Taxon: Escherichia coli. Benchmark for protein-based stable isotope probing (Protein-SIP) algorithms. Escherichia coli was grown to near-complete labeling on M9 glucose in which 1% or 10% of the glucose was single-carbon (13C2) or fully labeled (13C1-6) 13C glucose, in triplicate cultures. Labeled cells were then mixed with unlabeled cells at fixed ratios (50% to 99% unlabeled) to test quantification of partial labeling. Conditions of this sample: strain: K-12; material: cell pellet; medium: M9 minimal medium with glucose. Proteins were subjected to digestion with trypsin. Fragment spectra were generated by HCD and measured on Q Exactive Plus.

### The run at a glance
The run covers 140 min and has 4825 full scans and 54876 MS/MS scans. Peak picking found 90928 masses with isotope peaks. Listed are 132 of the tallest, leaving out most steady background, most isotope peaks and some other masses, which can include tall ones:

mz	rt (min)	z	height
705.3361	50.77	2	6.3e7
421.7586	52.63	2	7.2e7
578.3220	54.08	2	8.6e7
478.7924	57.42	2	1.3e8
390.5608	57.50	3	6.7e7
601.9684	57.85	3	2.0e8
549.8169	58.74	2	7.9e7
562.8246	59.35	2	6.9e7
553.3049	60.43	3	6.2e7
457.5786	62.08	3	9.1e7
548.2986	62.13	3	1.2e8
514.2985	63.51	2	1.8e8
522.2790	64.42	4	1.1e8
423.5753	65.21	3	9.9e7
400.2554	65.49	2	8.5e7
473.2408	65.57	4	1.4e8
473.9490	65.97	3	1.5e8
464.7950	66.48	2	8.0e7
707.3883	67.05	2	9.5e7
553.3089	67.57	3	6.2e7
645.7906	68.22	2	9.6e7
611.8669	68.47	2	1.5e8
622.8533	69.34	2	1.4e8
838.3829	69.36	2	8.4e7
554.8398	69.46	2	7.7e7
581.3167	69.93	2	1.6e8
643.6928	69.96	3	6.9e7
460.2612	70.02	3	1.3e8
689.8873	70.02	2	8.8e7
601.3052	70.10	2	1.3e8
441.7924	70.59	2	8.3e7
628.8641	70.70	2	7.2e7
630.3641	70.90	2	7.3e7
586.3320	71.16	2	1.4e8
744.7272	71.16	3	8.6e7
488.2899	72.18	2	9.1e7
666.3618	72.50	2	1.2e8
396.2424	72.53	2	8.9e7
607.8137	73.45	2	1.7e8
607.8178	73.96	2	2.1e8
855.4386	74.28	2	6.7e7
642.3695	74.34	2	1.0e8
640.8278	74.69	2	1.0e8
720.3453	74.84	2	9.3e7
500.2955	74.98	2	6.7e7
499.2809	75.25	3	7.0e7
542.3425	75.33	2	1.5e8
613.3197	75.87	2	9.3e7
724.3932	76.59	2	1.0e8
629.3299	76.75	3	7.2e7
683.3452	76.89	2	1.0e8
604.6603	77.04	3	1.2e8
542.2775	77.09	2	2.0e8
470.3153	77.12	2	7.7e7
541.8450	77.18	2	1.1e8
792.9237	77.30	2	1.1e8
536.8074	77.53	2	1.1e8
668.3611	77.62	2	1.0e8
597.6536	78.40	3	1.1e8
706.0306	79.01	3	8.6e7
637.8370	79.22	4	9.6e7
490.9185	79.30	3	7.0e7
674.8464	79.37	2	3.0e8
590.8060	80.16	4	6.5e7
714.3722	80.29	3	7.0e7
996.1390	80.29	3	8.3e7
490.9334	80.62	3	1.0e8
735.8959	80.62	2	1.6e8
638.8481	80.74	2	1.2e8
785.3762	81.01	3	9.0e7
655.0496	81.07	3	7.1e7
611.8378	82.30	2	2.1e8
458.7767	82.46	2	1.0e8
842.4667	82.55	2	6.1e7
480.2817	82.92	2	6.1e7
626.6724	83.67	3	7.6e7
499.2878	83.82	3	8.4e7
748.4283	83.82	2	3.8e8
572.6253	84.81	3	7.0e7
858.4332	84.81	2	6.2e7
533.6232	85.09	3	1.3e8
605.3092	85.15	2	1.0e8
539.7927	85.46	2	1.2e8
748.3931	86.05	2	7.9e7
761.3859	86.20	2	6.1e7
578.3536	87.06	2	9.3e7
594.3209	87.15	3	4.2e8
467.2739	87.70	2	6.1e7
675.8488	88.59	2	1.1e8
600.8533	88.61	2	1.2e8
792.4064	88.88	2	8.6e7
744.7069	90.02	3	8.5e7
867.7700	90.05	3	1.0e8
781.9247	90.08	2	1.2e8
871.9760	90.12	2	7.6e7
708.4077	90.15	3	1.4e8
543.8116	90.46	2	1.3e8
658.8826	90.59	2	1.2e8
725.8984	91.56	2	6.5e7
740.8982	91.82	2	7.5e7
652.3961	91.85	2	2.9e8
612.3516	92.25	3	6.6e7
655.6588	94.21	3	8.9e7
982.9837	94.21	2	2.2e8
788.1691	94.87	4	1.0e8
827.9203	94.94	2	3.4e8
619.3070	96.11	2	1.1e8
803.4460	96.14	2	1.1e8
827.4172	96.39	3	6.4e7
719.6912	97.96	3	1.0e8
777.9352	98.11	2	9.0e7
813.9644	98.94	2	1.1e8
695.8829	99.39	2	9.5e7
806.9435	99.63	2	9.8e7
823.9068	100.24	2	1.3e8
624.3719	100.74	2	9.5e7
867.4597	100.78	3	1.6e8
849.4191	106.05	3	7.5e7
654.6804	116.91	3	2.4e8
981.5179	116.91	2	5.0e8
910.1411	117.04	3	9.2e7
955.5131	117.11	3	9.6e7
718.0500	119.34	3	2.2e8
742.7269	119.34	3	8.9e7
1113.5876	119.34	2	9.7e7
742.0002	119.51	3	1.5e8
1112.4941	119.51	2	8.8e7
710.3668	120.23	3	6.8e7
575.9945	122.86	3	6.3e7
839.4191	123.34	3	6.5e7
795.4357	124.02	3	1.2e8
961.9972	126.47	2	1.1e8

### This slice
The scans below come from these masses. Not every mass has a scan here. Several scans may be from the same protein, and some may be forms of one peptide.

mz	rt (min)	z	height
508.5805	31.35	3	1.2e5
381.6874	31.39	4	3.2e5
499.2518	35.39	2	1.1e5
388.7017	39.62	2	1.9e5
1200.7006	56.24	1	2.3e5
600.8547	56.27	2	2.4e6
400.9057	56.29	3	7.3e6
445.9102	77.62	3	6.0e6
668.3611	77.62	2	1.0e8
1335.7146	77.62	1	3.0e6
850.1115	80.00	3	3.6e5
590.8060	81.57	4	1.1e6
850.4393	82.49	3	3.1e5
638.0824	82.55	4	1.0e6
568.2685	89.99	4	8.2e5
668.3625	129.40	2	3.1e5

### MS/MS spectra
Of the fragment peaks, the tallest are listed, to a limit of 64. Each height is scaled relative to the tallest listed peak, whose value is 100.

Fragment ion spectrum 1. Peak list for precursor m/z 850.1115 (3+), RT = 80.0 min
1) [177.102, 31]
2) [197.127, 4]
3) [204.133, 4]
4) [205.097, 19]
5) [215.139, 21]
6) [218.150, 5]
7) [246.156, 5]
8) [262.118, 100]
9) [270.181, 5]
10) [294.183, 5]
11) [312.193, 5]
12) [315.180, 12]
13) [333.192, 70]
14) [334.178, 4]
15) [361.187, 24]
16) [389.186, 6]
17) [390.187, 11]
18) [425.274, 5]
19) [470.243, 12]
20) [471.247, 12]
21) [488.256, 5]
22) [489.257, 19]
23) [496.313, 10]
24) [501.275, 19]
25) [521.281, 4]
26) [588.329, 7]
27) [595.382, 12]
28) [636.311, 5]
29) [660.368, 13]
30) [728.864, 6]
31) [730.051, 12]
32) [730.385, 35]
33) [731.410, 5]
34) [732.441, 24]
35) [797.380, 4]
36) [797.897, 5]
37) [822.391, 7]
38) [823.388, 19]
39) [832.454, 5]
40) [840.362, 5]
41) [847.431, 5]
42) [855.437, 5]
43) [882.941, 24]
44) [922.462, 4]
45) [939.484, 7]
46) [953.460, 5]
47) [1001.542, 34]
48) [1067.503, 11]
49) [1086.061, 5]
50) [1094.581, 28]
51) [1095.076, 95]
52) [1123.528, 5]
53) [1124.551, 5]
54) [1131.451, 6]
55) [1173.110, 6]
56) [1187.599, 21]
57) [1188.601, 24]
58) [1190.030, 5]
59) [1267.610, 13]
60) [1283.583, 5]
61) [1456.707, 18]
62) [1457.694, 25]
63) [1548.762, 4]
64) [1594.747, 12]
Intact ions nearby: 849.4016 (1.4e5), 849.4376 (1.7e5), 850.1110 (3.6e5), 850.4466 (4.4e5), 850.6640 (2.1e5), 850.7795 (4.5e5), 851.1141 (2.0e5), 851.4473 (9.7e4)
First choice: GFGVPTLIAVHPENDPKGEGMAIAK - 90%
Source protein: Ketol-acid reductoisomerase (NADP(+)) (ilvC, P05793)
Fragment annotation:
1) [177.102, 31] a2
2) [197.127, 4] unassigned
3) [204.133, 4] unassigned
4) [205.097, 19] b2
5) [215.139, 21] unassigned
6) [218.150, 5] y2
7) [246.156, 5] unassigned
8) [262.118, 100] b3
9) [270.181, 5] unassigned
10) [294.183, 5] internal PTL-H2O
11) [312.193, 5] internal PTL
12) [315.180, 12] unassigned
13) [333.192, 70] a4
14) [334.178, 4] unassigned
15) [361.187, 24] b4
16) [389.186, 6] unassigned
17) [390.187, 11] unassigned
18) [425.274, 5] internal PTLI
19) [470.243, 12] unassigned
20) [471.247, 12] unassigned
21) [488.256, 5] unassigned
22) [489.257, 19] unassigned
23) [496.313, 10] internal PTLIA
24) [501.275, 19] y10++
25) [521.281, 4] unassigned
26) [588.329, 7] unassigned
27) [595.382, 12] internal PTLIAV
28) [636.311, 5] unassigned
29) [660.368, 13] unassigned
30) [728.864, 6] y14++
31) [730.051, 12] unassigned
32) [730.385, 35] unassigned
33) [731.410, 5] unassigned
34) [732.441, 24] unassigned
35) [797.380, 4] y15++
36) [797.897, 5] unassigned
37) [822.391, 7] unassigned
38) [823.388, 19] unassigned
39) [832.454, 5] unassigned
40) [840.362, 5] unassigned
41) [847.431, 5] unassigned
42) [855.437, 5] unassigned
43) [882.941, 24] unassigned
44) [922.462, 4] unassigned
45) [939.484, 7] unassigned
46) [953.460, 5] unassigned
47) [1001.542, 34] y10
48) [1067.503, 11] unassigned
49) [1086.061, 5] y21-NH3++
50) [1094.581, 28] y21++
51) [1095.076, 95] unassigned
52) [1123.528, 5] unassigned
53) [1124.551, 5] unassigned
54) [1131.451, 6] unassigned
55) [1173.110, 6] unassigned
56) [1187.599, 21] unassigned
57) [1188.601, 24] unassigned
58) [1190.030, 5] unassigned
59) [1267.610, 13] unassigned
60) [1283.583, 5] unassigned
61) [1456.707, 18] y14
62) [1457.694, 25] unassigned
63) [1548.762, 4] unassigned
64) [1594.747, 12] unassigned

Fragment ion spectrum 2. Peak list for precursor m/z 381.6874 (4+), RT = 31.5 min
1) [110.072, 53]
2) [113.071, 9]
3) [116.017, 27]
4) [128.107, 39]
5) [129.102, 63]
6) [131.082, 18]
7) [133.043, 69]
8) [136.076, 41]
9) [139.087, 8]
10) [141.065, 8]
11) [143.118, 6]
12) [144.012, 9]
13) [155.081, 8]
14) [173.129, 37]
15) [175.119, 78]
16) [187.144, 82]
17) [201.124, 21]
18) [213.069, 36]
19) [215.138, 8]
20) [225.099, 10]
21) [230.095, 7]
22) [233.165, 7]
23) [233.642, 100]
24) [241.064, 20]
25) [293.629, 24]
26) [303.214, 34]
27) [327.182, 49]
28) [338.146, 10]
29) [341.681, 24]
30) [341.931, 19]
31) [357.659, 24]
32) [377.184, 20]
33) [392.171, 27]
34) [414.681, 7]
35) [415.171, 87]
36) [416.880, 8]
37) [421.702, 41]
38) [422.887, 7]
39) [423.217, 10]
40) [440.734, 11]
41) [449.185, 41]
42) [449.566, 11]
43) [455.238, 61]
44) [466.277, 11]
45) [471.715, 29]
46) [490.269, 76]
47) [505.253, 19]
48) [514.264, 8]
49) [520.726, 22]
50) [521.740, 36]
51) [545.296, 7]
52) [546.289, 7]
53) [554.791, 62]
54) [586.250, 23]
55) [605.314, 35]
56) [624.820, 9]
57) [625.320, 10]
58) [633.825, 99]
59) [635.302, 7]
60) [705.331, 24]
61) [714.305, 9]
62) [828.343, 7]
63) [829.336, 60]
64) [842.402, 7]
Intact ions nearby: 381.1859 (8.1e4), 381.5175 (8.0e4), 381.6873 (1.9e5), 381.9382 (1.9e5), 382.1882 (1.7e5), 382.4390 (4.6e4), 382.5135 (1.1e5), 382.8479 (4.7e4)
First choice: C[Carbamidomethyl]PGTEVREEYKR - 99%
Source protein: Ketol-acid reductoisomerase (NADP(+)) (ilvC, P05793)
Fragment annotation:
1) [110.072, 53] unassigned
2) [113.071, 9] unassigned
3) [116.017, 27] unassigned
4) [128.107, 39] unassigned
5) [129.102, 63] unassigned
6) [131.082, 18] unassigned
7) [133.043, 69] a1
8) [136.076, 41] Y immonium
9) [139.087, 8] unassigned
10) [141.065, 8] unassigned
11) [143.118, 6] unassigned
12) [144.012, 9] unassigned
13) [155.081, 8] internal PG
14) [173.129, 37] unassigned
15) [175.119, 78] y1
16) [187.144, 82] unassigned
17) [201.124, 21] unassigned
18) [213.069, 36] unassigned
19) [215.138, 8] unassigned
20) [225.099, 10] unassigned
21) [230.095, 7] a2
22) [233.165, 7] unassigned
23) [233.642, 100] y3++
24) [241.064, 20] unassigned
25) [293.629, 24] unassigned
26) [303.214, 34] y2
27) [327.182, 49] y7+++
28) [338.146, 10] unassigned
29) [341.681, 24] y11++++
30) [341.931, 19] y11++++ 13C
31) [357.659, 24] unassigned
32) [377.184, 20] precursor-H2O++++
33) [392.171, 27] unassigned
34) [414.681, 7] unassigned
35) [415.171, 87] unassigned
36) [416.880, 8] unassigned
37) [421.702, 41] unassigned
38) [422.887, 7] y10+++
39) [423.217, 10] unassigned
40) [440.734, 11] y6++
41) [449.185, 41] unassigned
42) [449.566, 11] unassigned
43) [455.238, 61] y11+++
44) [466.277, 11] y3
45) [471.715, 29] unassigned
46) [490.269, 76] y7++
47) [505.253, 19] unassigned
48) [514.264, 8] internal EVRE
49) [520.726, 22] b9-H2O++
50) [521.740, 36] unassigned
51) [545.296, 7] unassigned
52) [546.289, 7] unassigned
53) [554.791, 62] y8++
54) [586.250, 23] unassigned
55) [605.314, 35] y9++
56) [624.820, 9] y10-H2O++
57) [625.320, 10] y10-H2O++ 13C
58) [633.825, 99] y10++
59) [635.302, 7] unassigned
60) [705.331, 24] unassigned
61) [714.305, 9] unassigned
62) [828.343, 7] unassigned
63) [829.336, 60] unassigned
64) [842.402, 7] unassigned

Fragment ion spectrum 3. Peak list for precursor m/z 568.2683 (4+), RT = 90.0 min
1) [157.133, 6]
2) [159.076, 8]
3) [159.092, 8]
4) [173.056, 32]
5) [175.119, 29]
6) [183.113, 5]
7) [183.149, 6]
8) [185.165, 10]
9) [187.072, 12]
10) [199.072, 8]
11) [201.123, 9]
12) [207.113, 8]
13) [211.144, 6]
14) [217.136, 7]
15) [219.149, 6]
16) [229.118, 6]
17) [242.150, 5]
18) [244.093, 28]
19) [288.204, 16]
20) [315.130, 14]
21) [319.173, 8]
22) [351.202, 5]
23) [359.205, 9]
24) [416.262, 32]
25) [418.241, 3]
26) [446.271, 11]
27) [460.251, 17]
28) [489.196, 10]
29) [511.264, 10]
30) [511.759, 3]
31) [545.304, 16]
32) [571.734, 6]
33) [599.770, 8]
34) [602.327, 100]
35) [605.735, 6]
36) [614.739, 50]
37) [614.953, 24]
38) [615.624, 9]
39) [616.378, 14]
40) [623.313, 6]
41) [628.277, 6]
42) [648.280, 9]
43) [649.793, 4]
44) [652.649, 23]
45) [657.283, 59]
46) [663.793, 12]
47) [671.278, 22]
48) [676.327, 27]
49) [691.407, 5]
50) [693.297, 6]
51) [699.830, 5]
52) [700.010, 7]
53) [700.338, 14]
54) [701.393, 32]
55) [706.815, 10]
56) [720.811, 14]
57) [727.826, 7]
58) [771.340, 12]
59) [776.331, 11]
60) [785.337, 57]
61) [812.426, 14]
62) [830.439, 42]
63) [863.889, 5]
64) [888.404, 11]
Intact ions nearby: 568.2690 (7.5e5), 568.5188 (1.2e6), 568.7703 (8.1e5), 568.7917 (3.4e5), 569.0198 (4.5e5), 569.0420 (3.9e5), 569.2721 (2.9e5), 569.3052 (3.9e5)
First choice: unidentified

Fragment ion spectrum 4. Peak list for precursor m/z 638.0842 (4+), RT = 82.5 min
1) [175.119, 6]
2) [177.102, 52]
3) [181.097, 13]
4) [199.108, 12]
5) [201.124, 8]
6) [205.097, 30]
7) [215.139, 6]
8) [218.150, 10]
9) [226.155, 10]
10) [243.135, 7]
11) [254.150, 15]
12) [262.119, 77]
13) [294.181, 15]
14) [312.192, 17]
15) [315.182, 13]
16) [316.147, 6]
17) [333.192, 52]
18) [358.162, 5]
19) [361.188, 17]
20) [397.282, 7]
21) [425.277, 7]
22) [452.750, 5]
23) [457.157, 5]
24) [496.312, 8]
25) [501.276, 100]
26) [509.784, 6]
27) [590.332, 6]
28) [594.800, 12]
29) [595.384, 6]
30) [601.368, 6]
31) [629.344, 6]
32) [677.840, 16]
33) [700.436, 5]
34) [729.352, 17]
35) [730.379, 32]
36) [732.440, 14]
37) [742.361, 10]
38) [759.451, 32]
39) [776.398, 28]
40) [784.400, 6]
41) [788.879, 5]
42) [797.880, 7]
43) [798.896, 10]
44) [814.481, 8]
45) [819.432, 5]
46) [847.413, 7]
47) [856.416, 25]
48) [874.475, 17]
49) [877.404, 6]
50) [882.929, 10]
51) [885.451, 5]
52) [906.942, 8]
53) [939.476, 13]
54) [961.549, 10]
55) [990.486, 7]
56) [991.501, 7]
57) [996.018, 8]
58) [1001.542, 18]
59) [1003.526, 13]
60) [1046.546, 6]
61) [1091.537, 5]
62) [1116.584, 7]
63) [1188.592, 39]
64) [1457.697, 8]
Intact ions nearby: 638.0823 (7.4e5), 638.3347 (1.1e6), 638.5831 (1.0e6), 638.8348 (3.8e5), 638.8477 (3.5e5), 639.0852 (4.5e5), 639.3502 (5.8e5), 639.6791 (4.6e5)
Compared with scan 1, the neutral mass is about 1.00 Da heavier. The peaks in common include that scan's b2, b3, b4, y2, y10 and y10++. Shifted by that mass, divided by the ion's charge: that scan's y14 to 1457.697, y14++ to 729.352, y15++ to 797.880.
First choice: GFGVPTLIAVHPEN[Deamidated]DPKGEGMAIAK - 95%
Source protein: Ketol-acid reductoisomerase (NADP(+)) (ilvC, P05793)
Fragment annotation:
1) [175.119, 6] unassigned
2) [177.102, 52] a2
3) [181.097, 13] internal PT-H2O
4) [199.108, 12] internal PT
5) [201.124, 8] y2-NH3
6) [205.097, 30] b2
7) [215.139, 6] internal TL
8) [218.150, 10] y2
9) [226.155, 10] internal PK
10) [243.135, 7] unassigned
11) [254.150, 15] internal GVP
12) [262.119, 77] b3
13) [294.181, 15] internal PTL-H2O
14) [312.192, 17] internal PTL
15) [315.182, 13] unassigned
16) [316.147, 6] unassigned
17) [333.192, 52] a4
18) [358.162, 5] unassigned
19) [361.188, 17] b4
20) [397.282, 7] internal LIAV
21) [425.277, 7] internal PTLI
22) [452.750, 5] y9++
23) [457.157, 5] internal PEN[Deamidated]D
24) [496.312, 8] internal PTLIA
25) [501.276, 100] y10++
26) [509.784, 6] unassigned
27) [590.332, 6] y6
28) [594.800, 12] unassigned
29) [595.384, 6] internal PTLIAV
30) [601.368, 6] unassigned
31) [629.344, 6] unassigned
32) [677.840, 16] unassigned
33) [700.436, 5] unassigned
34) [729.352, 17] y14++
35) [730.379, 32] y21+++
36) [732.440, 14] unassigned
37) [742.361, 10] unassigned
38) [759.451, 32] unassigned
39) [776.398, 28] y8
40) [784.400, 6] unassigned
41) [788.879, 5] y15-H2O++
42) [797.880, 7] y15++
43) [798.896, 10] unassigned
44) [814.481, 8] unassigned
45) [819.432, 5] unassigned
46) [847.413, 7] y16++
47) [856.416, 25] unassigned
48) [874.475, 17] unassigned
49) [877.404, 6] unassigned
50) [882.929, 10] y17++
51) [885.451, 5] unassigned
52) [906.942, 8] unassigned
53) [939.476, 13] y18++
54) [961.549, 10] unassigned
55) [990.486, 7] unassigned
56) [991.501, 7] unassigned
57) [996.018, 8] y19++
58) [1001.542, 18] y10
59) [1003.526, 13] unassigned
60) [1046.546, 6] y20++
61) [1091.537, 5] unassigned
62) [1116.584, 7] unassigned
63) [1188.592, 39] unassigned
64) [1457.697, 8] y14

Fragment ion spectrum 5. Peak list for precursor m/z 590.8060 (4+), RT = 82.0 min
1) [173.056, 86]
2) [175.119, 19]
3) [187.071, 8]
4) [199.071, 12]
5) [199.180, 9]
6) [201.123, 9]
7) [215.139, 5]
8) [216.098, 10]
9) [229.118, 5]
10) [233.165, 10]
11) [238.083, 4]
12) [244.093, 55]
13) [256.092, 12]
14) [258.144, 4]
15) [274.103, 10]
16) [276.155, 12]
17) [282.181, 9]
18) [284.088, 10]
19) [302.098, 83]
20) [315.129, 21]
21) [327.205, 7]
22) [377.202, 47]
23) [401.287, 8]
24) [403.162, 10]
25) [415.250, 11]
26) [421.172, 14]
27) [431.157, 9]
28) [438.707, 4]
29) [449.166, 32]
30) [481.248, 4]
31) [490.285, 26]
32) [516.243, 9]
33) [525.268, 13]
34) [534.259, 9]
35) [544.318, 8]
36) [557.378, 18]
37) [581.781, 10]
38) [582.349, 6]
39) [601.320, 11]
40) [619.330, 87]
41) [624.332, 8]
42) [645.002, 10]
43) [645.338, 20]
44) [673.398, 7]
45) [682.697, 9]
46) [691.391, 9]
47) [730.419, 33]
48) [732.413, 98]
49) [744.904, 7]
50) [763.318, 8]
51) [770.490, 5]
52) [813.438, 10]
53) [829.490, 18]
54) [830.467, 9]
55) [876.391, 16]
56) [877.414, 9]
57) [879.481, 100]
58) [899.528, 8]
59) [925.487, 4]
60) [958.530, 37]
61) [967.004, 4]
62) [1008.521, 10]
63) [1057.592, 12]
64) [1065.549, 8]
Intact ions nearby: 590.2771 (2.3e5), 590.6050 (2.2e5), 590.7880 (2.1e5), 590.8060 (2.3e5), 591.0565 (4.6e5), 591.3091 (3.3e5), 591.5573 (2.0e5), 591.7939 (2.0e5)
First choice: DGAALGYSHGFNIVEVGEQIRK - 99%
Source protein: Ketol-acid reductoisomerase (NADP(+)) (ilvC, P05793)
Fragment annotation:
1) [173.056, 86] b2
2) [175.119, 19] unassigned
3) [187.071, 8] unassigned
4) [199.071, 12] unassigned
5) [199.180, 9] unassigned
6) [201.123, 9] unassigned
7) [215.139, 5] unassigned
8) [216.098, 10] a3
9) [229.118, 5] unassigned
10) [233.165, 10] unassigned
11) [238.083, 4] unassigned
12) [244.093, 55] b3
13) [256.092, 12] unassigned
14) [258.144, 4] unassigned
15) [274.103, 10] unassigned
16) [276.155, 12] unassigned
17) [282.181, 9] unassigned
18) [284.088, 10] unassigned
19) [302.098, 83] unassigned
20) [315.129, 21] b4
21) [327.205, 7] internal NIV
22) [377.202, 47] unassigned
23) [401.287, 8] unassigned
24) [403.162, 10] unassigned
25) [415.250, 11] y7++
26) [421.172, 14] unassigned
27) [431.157, 9] unassigned
28) [438.707, 4] unassigned
29) [449.166, 32] unassigned
30) [481.248, 4] unassigned
31) [490.285, 26] unassigned
32) [516.243, 9] unassigned
33) [525.268, 13] unassigned
34) [534.259, 9] unassigned
35) [544.318, 8] unassigned
36) [557.378, 18] unassigned
37) [581.781, 10] unassigned
38) [582.349, 6] unassigned
39) [601.320, 11] unassigned
40) [619.330, 87] unassigned
41) [624.332, 8] unassigned
42) [645.002, 10] y17+++
43) [645.338, 20] y17+++ 13C
44) [673.398, 7] y5
45) [682.697, 9] y18+++
46) [691.391, 9] unassigned
47) [730.419, 33] y6
48) [732.413, 98] unassigned
49) [744.904, 7] y13++
50) [763.318, 8] unassigned
51) [770.490, 5] unassigned
52) [813.438, 10] y14++
53) [829.490, 18] y7
54) [830.467, 9] unassigned
55) [876.391, 16] unassigned
56) [877.414, 9] unassigned
57) [879.481, 100] unassigned
58) [899.528, 8] unassigned
59) [925.487, 4] unassigned
60) [958.530, 37] y8
61) [967.004, 4] y17++
62) [1008.521, 10] unassigned
63) [1057.592, 12] y9
64) [1065.549, 8] unassigned

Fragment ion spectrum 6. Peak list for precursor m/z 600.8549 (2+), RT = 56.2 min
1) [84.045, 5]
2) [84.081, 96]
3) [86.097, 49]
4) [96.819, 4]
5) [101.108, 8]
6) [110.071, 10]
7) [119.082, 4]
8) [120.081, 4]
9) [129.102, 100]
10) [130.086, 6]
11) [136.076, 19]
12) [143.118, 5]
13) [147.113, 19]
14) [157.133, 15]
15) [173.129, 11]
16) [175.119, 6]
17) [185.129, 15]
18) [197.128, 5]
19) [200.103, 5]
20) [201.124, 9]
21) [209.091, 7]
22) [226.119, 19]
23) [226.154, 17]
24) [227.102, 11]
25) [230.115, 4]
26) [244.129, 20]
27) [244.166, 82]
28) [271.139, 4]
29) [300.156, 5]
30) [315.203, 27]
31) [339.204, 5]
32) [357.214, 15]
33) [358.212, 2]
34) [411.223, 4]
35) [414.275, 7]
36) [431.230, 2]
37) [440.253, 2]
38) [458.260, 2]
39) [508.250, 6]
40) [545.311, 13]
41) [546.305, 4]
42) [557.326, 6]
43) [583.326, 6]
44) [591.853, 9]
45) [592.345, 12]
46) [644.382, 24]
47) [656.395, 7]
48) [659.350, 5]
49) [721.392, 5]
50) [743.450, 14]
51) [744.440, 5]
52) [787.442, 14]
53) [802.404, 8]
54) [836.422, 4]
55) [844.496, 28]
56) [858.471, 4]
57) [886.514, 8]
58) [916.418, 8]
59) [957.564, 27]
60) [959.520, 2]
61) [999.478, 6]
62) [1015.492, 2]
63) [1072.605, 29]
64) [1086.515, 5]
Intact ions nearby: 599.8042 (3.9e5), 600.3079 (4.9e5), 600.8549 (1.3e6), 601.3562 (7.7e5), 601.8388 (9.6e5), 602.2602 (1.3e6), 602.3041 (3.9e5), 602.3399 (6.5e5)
First choice: KDITVVMVAPK - 99%
Source protein: Ketol-acid reductoisomerase (NADP(+)) (ilvC, P05793)
Fragment annotation:
1) [84.045, 5] unassigned
2) [84.081, 96] K-NH3 immonium
3) [86.097, 49] L/I immonium
4) [96.819, 4] unassigned
5) [101.108, 8] a1
6) [110.071, 10] unassigned
7) [119.082, 4] unassigned
8) [120.081, 4] unassigned
9) [129.102, 100] y1-H2O
10) [130.086, 6] y1-NH3
11) [136.076, 19] unassigned
12) [143.118, 5] unassigned
13) [147.113, 19] y1
14) [157.133, 15] unassigned
15) [173.129, 11] internal TV-CO
16) [175.119, 6] unassigned
17) [185.129, 15] unassigned
18) [197.128, 5] unassigned
19) [200.103, 5] unassigned
20) [201.124, 9] internal TV
21) [209.091, 7] unassigned
22) [226.119, 19] b2-H2O
23) [226.154, 17] y2-H2O
24) [227.102, 11] b2-NH3
25) [230.115, 4] unassigned
26) [244.129, 20] b2
27) [244.166, 82] y2
28) [271.139, 4] unassigned
29) [300.156, 5] unassigned
30) [315.203, 27] y3
31) [339.204, 5] b3-H2O
32) [357.214, 15] b3
33) [358.212, 2] unassigned
34) [411.223, 4] unassigned
35) [414.275, 7] y4
36) [431.230, 2] internal TVVM
37) [440.253, 2] b4-H2O
38) [458.260, 2] b4
39) [508.250, 6] unassigned
40) [545.311, 13] y5
41) [546.305, 4] unassigned
42) [557.326, 6] b5
43) [583.326, 6] unassigned
44) [591.853, 9] precursor-H2O++
45) [592.345, 12] precursor-NH3++
46) [644.382, 24] y6
47) [656.395, 7] b6
48) [659.350, 5] unassigned
49) [721.392, 5] unassigned
50) [743.450, 14] y7
51) [744.440, 5] unassigned
52) [787.442, 14] b7
53) [802.404, 8] unassigned
54) [836.422, 4] unassigned
55) [844.496, 28] y8
56) [858.471, 4] unassigned
57) [886.514, 8] b8
58) [916.418, 8] unassigned
59) [957.564, 27] unassigned
60) [959.520, 2] unassigned
61) [999.478, 6] unassigned
62) [1015.492, 2] unassigned
63) [1072.605, 29] y10
64) [1086.515, 5] unassigned

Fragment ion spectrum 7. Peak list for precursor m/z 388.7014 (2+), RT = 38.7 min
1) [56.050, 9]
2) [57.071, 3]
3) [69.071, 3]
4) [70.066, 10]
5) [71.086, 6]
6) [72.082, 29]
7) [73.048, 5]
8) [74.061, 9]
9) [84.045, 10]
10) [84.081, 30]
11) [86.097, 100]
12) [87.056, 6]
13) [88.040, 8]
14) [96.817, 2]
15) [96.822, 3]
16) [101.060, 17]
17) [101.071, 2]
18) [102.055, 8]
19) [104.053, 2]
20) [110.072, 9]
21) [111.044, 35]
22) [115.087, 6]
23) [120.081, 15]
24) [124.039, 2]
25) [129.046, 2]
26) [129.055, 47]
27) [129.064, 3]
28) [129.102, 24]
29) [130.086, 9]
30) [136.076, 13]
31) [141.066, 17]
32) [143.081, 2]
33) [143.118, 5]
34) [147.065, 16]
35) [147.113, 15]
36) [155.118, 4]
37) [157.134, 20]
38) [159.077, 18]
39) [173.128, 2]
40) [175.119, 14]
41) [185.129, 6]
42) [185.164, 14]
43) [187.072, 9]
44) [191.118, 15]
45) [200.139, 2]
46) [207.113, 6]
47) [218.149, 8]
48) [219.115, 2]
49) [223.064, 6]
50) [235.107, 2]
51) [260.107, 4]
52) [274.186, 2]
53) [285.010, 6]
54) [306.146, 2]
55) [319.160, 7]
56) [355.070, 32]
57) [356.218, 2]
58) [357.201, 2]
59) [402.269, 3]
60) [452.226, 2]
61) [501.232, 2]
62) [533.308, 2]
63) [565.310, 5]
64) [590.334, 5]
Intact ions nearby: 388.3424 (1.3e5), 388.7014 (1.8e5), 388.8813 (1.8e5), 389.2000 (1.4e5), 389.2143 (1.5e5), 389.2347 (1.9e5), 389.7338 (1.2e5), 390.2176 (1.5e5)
First choice: GEGMAIAK - 99%
Source protein: Ketol-acid reductoisomerase (NADP(+)) (ilvC, P05793)
Fragment annotation:
1) [56.050, 9] unassigned
2) [57.071, 3] unassigned
3) [69.071, 3] unassigned
4) [70.066, 10] unassigned
5) [71.086, 6] unassigned
6) [72.082, 29] unassigned
7) [73.048, 5] unassigned
8) [74.061, 9] unassigned
9) [84.045, 10] E-H2O immonium
10) [84.081, 30] K-NH3 immonium
11) [86.097, 100] L/I immonium
12) [87.056, 6] unassigned
13) [88.040, 8] unassigned
14) [96.817, 2] unassigned
15) [96.822, 3] unassigned
16) [101.060, 17] unassigned
17) [101.071, 2] unassigned
18) [102.055, 8] E immonium
19) [104.053, 2] M immonium
20) [110.072, 9] unassigned
21) [111.044, 35] unassigned
22) [115.087, 6] unassigned
23) [120.081, 15] unassigned
24) [124.039, 2] unassigned
25) [129.046, 2] unassigned
26) [129.055, 47] unassigned
27) [129.064, 3] unassigned
28) [129.102, 24] y1-H2O
29) [130.086, 9] y1-NH3
30) [136.076, 13] unassigned
31) [141.066, 17] unassigned
32) [143.081, 2] unassigned
33) [143.118, 5] unassigned
34) [147.065, 16] unassigned
35) [147.113, 15] y1
36) [155.118, 4] unassigned
37) [157.134, 20] unassigned
38) [159.077, 18] a2
39) [173.128, 2] unassigned
40) [175.119, 14] unassigned
41) [185.129, 6] unassigned
42) [185.164, 14] unassigned
43) [187.072, 9] b2
44) [191.118, 15] unassigned
45) [200.139, 2] y2-H2O
46) [207.113, 6] unassigned
47) [218.149, 8] y2
48) [219.115, 2] unassigned
49) [223.064, 6] unassigned
50) [235.107, 2] unassigned
51) [260.107, 4] internal GMA
52) [274.186, 2] unassigned
53) [285.010, 6] unassigned
54) [306.146, 2] unassigned
55) [319.160, 7] unassigned
56) [355.070, 32] unassigned
57) [356.218, 2] unassigned
58) [357.201, 2] unassigned
59) [402.269, 3] y4
60) [452.226, 2] unassigned
61) [501.232, 2] unassigned
62) [533.308, 2] y5
63) [565.310, 5] unassigned
64) [590.334, 5] y6

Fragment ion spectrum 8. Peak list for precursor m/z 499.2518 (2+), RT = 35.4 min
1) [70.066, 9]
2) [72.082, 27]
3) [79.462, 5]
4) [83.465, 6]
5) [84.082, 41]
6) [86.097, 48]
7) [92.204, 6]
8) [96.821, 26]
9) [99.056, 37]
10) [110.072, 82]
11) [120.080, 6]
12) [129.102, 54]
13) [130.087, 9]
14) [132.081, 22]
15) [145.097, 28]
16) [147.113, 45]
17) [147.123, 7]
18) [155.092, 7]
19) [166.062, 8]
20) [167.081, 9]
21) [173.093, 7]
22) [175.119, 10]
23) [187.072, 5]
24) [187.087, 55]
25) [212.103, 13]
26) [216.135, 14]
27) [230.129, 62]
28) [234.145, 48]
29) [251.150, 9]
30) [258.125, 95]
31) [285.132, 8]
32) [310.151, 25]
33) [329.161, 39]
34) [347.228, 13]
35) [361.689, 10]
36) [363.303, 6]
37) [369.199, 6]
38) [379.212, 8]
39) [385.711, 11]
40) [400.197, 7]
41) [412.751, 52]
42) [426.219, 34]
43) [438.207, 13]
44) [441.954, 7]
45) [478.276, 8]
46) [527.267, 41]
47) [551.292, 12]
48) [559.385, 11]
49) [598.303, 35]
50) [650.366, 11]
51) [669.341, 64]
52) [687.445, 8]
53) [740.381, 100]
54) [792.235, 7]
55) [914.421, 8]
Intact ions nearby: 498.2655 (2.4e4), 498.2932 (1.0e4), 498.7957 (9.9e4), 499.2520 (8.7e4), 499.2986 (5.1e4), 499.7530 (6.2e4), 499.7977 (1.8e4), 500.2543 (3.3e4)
First choice: AWAAATGGHR - 99%
Source protein: Ketol-acid reductoisomerase (NADP(+)) (ilvC, P05793)
Fragment annotation:
1) [70.066, 9] unassigned
2) [72.082, 27] unassigned
3) [79.462, 5] unassigned
4) [83.465, 6] unassigned
5) [84.082, 41] unassigned
6) [86.097, 48] unassigned
7) [92.204, 6] unassigned
8) [96.821, 26] unassigned
9) [99.056, 37] unassigned
10) [110.072, 82] H immonium
11) [120.080, 6] unassigned
12) [129.102, 54] unassigned
13) [130.087, 9] unassigned
14) [132.081, 22] unassigned
15) [145.097, 28] unassigned
16) [147.113, 45] unassigned
17) [147.123, 7] unassigned
18) [155.092, 7] unassigned
19) [166.062, 8] unassigned
20) [167.081, 9] unassigned
21) [173.093, 7] unassigned
22) [175.119, 10] y1
23) [187.072, 5] unassigned
24) [187.087, 55] unassigned
25) [212.103, 13] unassigned
26) [216.135, 14] unassigned
27) [230.129, 62] a2
28) [234.145, 48] unassigned
29) [251.150, 9] unassigned
30) [258.125, 95] b2
31) [285.132, 8] unassigned
32) [310.151, 25] unassigned
33) [329.161, 39] b3
34) [347.228, 13] unassigned
35) [361.689, 10] y8-H2O++
36) [363.303, 6] unassigned
37) [369.199, 6] y3
38) [379.212, 8] unassigned
39) [385.711, 11] unassigned
40) [400.197, 7] b4
41) [412.751, 52] unassigned
42) [426.219, 34] y4
43) [438.207, 13] unassigned
44) [441.954, 7] unassigned
45) [478.276, 8] unassigned
46) [527.267, 41] y5
47) [551.292, 12] unassigned
48) [559.385, 11] unassigned
49) [598.303, 35] y6
50) [650.366, 11] unassigned
51) [669.341, 64] y7
52) [687.445, 8] unassigned
53) [740.381, 100] y8
54) [792.235, 7] unassigned
55) [914.421, 8] unassigned
Probable second peptide in the scan: TAHQLVLSK, charge 2, m/z 498.80; its peaks: 147.113 [y1] | 173.093 [b2] | 234.145 [y2] | 310.151 [b3] | 347.228 [y3] | 438.207 [b4] | 551.292 [b5]

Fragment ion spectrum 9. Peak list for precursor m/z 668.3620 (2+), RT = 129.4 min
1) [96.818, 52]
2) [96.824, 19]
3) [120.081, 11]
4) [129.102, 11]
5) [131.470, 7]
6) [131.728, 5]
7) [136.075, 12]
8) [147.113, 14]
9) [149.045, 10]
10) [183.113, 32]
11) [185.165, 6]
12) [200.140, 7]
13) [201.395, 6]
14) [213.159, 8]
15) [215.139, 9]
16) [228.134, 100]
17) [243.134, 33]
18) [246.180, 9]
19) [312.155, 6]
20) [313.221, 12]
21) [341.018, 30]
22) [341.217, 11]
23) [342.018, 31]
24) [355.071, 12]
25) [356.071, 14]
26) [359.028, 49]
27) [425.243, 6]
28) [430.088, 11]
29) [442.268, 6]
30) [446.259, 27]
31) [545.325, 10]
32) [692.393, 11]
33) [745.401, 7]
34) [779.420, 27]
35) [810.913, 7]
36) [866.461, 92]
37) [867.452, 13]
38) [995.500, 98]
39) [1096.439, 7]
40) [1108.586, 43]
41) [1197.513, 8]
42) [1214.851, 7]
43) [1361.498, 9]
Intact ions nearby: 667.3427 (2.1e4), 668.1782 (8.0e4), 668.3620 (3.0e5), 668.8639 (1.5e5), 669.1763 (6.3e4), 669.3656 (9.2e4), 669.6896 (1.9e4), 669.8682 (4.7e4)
First choice: AGVLESSFVAEVK - 99%
Source protein: Ketol-acid reductoisomerase (NADP(+)) (ilvC, P05793)
Fragment annotation:
1) [96.818, 52] unassigned
2) [96.824, 19] unassigned
3) [120.081, 11] F immonium
4) [129.102, 11] y1-H2O
5) [131.470, 7] unassigned
6) [131.728, 5] unassigned
7) [136.075, 12] unassigned
8) [147.113, 14] y1
9) [149.045, 10] unassigned
10) [183.113, 32] unassigned
11) [185.165, 6] internal VL-CO
12) [200.140, 7] a3
13) [201.395, 6] unassigned
14) [213.159, 8] internal VL
15) [215.139, 9] internal LE-CO
16) [228.134, 100] b3
17) [243.134, 33] internal LE
18) [246.180, 9] y2
19) [312.155, 6] unassigned
20) [313.221, 12] a4
21) [341.018, 30] unassigned
22) [341.217, 11] b4
23) [342.018, 31] unassigned
24) [355.071, 12] unassigned
25) [356.071, 14] unassigned
26) [359.028, 49] unassigned
27) [425.243, 6] unassigned
28) [430.088, 11] unassigned
29) [442.268, 6] unassigned
30) [446.259, 27] y4
31) [545.325, 10] y5
32) [692.393, 11] y6
33) [745.401, 7] unassigned
34) [779.420, 27] y7
35) [810.913, 7] unassigned
36) [866.461, 92] y8
37) [867.452, 13] unassigned
38) [995.500, 98] y9
39) [1096.439, 7] unassigned
40) [1108.586, 43] y10
41) [1197.513, 8] unassigned
42) [1214.851, 7] unassigned
43) [1361.498, 9] unassigned

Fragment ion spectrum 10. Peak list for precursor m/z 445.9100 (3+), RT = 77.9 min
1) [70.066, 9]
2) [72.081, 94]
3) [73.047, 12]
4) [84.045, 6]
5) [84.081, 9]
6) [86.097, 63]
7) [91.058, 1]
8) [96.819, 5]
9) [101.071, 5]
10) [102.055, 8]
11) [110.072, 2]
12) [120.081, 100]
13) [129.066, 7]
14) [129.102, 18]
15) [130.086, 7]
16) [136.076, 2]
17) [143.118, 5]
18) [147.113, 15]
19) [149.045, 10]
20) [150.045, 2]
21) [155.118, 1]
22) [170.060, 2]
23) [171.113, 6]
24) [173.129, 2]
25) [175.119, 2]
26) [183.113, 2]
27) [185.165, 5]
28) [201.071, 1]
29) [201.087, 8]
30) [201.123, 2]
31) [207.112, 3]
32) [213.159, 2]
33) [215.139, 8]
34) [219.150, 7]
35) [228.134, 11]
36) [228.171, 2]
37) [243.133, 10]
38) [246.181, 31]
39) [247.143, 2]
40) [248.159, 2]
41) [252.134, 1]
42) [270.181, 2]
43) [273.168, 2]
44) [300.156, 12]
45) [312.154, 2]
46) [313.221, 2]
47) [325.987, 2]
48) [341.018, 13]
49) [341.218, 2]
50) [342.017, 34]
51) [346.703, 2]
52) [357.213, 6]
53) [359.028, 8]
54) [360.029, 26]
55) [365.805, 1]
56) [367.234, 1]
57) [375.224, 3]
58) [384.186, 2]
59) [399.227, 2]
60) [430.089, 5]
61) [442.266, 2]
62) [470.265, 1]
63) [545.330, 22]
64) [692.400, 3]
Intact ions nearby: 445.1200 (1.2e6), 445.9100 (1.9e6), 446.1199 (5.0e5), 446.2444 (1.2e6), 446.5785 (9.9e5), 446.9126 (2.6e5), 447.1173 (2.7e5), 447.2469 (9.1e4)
Same neutral mass as scan 9, at another charge, but 51 min earlier. Shared peaks include that scan's b3, b4, y1, y2, y5 and y6.
First choice: AGVLESSFVAEVK - 99%
Source protein: Ketol-acid reductoisomerase (NADP(+)) (ilvC, P05793)
Fragment annotation:
1) [70.066, 9] unassigned
2) [72.081, 94] V immonium
3) [73.047, 12] unassigned
4) [84.045, 6] E-H2O immonium
5) [84.081, 9] K-NH3 immonium
6) [86.097, 63] L/I immonium
7) [91.058, 1] unassigned
8) [96.819, 5] unassigned
9) [101.071, 5] a2
10) [102.055, 8] E immonium
11) [110.072, 2] unassigned
12) [120.081, 100] F immonium
13) [129.066, 7] b2
14) [129.102, 18] y1-H2O
15) [130.086, 7] y1-NH3
16) [136.076, 2] unassigned
17) [143.118, 5] internal VA-CO
18) [147.113, 15] y1
19) [149.045, 10] unassigned
20) [150.045, 2] unassigned
21) [155.118, 1] unassigned
22) [170.060, 2] unassigned
23) [171.113, 6] internal VA
24) [173.129, 2] unassigned
25) [175.119, 2] unassigned
26) [183.113, 2] unassigned
27) [185.165, 5] internal VL-CO
28) [201.071, 1] unassigned
29) [201.087, 8] internal AE
30) [201.123, 2] unassigned
31) [207.112, 3] unassigned
32) [213.159, 2] internal VL
33) [215.139, 8] internal LE-CO
34) [219.150, 7] internal FV-CO
35) [228.134, 11] b3
36) [228.171, 2] y2-H2O
37) [243.133, 10] internal LE
38) [246.181, 31] y2
39) [247.143, 2] internal FV
40) [248.159, 2] unassigned
41) [252.134, 1] unassigned
42) [270.181, 2] internal GVL
43) [273.168, 2] y5++
44) [300.156, 12] internal VAE
45) [312.154, 2] unassigned
46) [313.221, 2] a4
47) [325.987, 2] unassigned
48) [341.018, 13] unassigned
49) [341.218, 2] b4
50) [342.017, 34] unassigned
51) [346.703, 2] y6++
52) [357.213, 6] y3-H2O
53) [359.028, 8] unassigned
54) [360.029, 26] unassigned
55) [365.805, 1] unassigned
56) [367.234, 1] unassigned
57) [375.224, 3] y3
58) [384.186, 2] unassigned
59) [399.227, 2] internal GVLE
60) [430.089, 5] unassigned
61) [442.266, 2] a5
62) [470.265, 1] b5
63) [545.330, 22] y5
64) [692.400, 3] y6

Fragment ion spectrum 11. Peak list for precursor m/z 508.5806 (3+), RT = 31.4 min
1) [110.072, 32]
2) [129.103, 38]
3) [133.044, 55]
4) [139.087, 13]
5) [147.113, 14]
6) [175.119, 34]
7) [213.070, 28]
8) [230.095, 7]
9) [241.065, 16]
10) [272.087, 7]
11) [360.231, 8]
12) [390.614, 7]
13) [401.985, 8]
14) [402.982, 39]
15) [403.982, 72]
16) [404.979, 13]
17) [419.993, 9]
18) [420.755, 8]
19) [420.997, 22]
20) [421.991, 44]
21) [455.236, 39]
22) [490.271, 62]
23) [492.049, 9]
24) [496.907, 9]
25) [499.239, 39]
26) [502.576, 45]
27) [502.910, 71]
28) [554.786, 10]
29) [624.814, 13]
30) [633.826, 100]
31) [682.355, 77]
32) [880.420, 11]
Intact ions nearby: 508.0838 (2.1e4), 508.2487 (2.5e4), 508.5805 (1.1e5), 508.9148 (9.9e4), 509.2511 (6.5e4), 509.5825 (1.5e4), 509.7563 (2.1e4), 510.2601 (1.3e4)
Same neutral mass as scan 2, in a different charge state and at about the same time. Recurring here: that scan's y1, y7++, y8++, y10++ and y11+++.
First choice: C[Carbamidomethyl]PGTEVREEYKR - 90%
Source protein: Ketol-acid reductoisomerase (NADP(+)) (ilvC, P05793)
Fragment annotation:
1) [110.072, 32] unassigned
2) [129.103, 38] unassigned
3) [133.044, 55] a1
4) [139.087, 13] unassigned
5) [147.113, 14] unassigned
6) [175.119, 34] y1
7) [213.070, 28] unassigned
8) [230.095, 7] a2
9) [241.065, 16] unassigned
10) [272.087, 7] unassigned
11) [360.231, 8] unassigned
12) [390.614, 7] unassigned
13) [401.985, 8] unassigned
14) [402.982, 39] unassigned
15) [403.982, 72] unassigned
16) [404.979, 13] unassigned
17) [419.993, 9] unassigned
18) [420.755, 8] unassigned
19) [420.997, 22] unassigned
20) [421.991, 44] unassigned
21) [455.236, 39] y11+++
22) [490.271, 62] y7++
23) [492.049, 9] unassigned
24) [496.907, 9] unassigned
25) [499.239, 39] unassigned
26) [502.576, 45] precursor-H2O+++
27) [502.910, 71] precursor-NH3+++
28) [554.786, 10] y8++
29) [624.814, 13] unassigned
30) [633.826, 100] y10++
31) [682.355, 77] y11++
32) [880.420, 11] unassigned

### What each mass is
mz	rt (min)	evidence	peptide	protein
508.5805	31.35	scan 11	C[Carbamidomethyl]PGTEVREEYKR	ilvC
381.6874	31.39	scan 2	C[Carbamidomethyl]PGTEVREEYKR	ilvC
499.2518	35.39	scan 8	AWAAATGGHR	ilvC
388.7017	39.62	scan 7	GEGMAIAK	ilvC
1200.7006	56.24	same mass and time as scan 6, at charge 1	KDITVVMVAPK	ilvC
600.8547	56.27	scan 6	KDITVVMVAPK	ilvC
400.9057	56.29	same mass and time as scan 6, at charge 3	KDITVVMVAPK	ilvC
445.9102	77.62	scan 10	AGVLESSFVAEVK	ilvC
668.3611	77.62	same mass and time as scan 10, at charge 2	AGVLESSFVAEVK	ilvC
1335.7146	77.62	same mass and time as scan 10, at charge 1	AGVLESSFVAEVK	ilvC
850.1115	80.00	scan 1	GFGVPTLIAVHPENDPKGEGMAIAK	ilvC
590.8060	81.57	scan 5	DGAALGYSHGFNIVEVGEQIRK	ilvC
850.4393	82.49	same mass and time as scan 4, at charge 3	GFGVPTLIAVHPEN[Deamidated]DPKGEGMAIAK	ilvC
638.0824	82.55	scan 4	GFGVPTLIAVHPEN[Deamidated]DPKGEGMAIAK	ilvC
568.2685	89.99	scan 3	unassigned	-
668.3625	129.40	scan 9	AGVLESSFVAEVK	ilvC

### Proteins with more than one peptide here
- Scans 1, 2, 4, 5, 6, 7, 8, 9, 10 and 11: 7 peptides of Ketol-acid reductoisomerase (NADP(+)) (ilvC, P05793). These scans cover residues 124-215 of its 491 residues.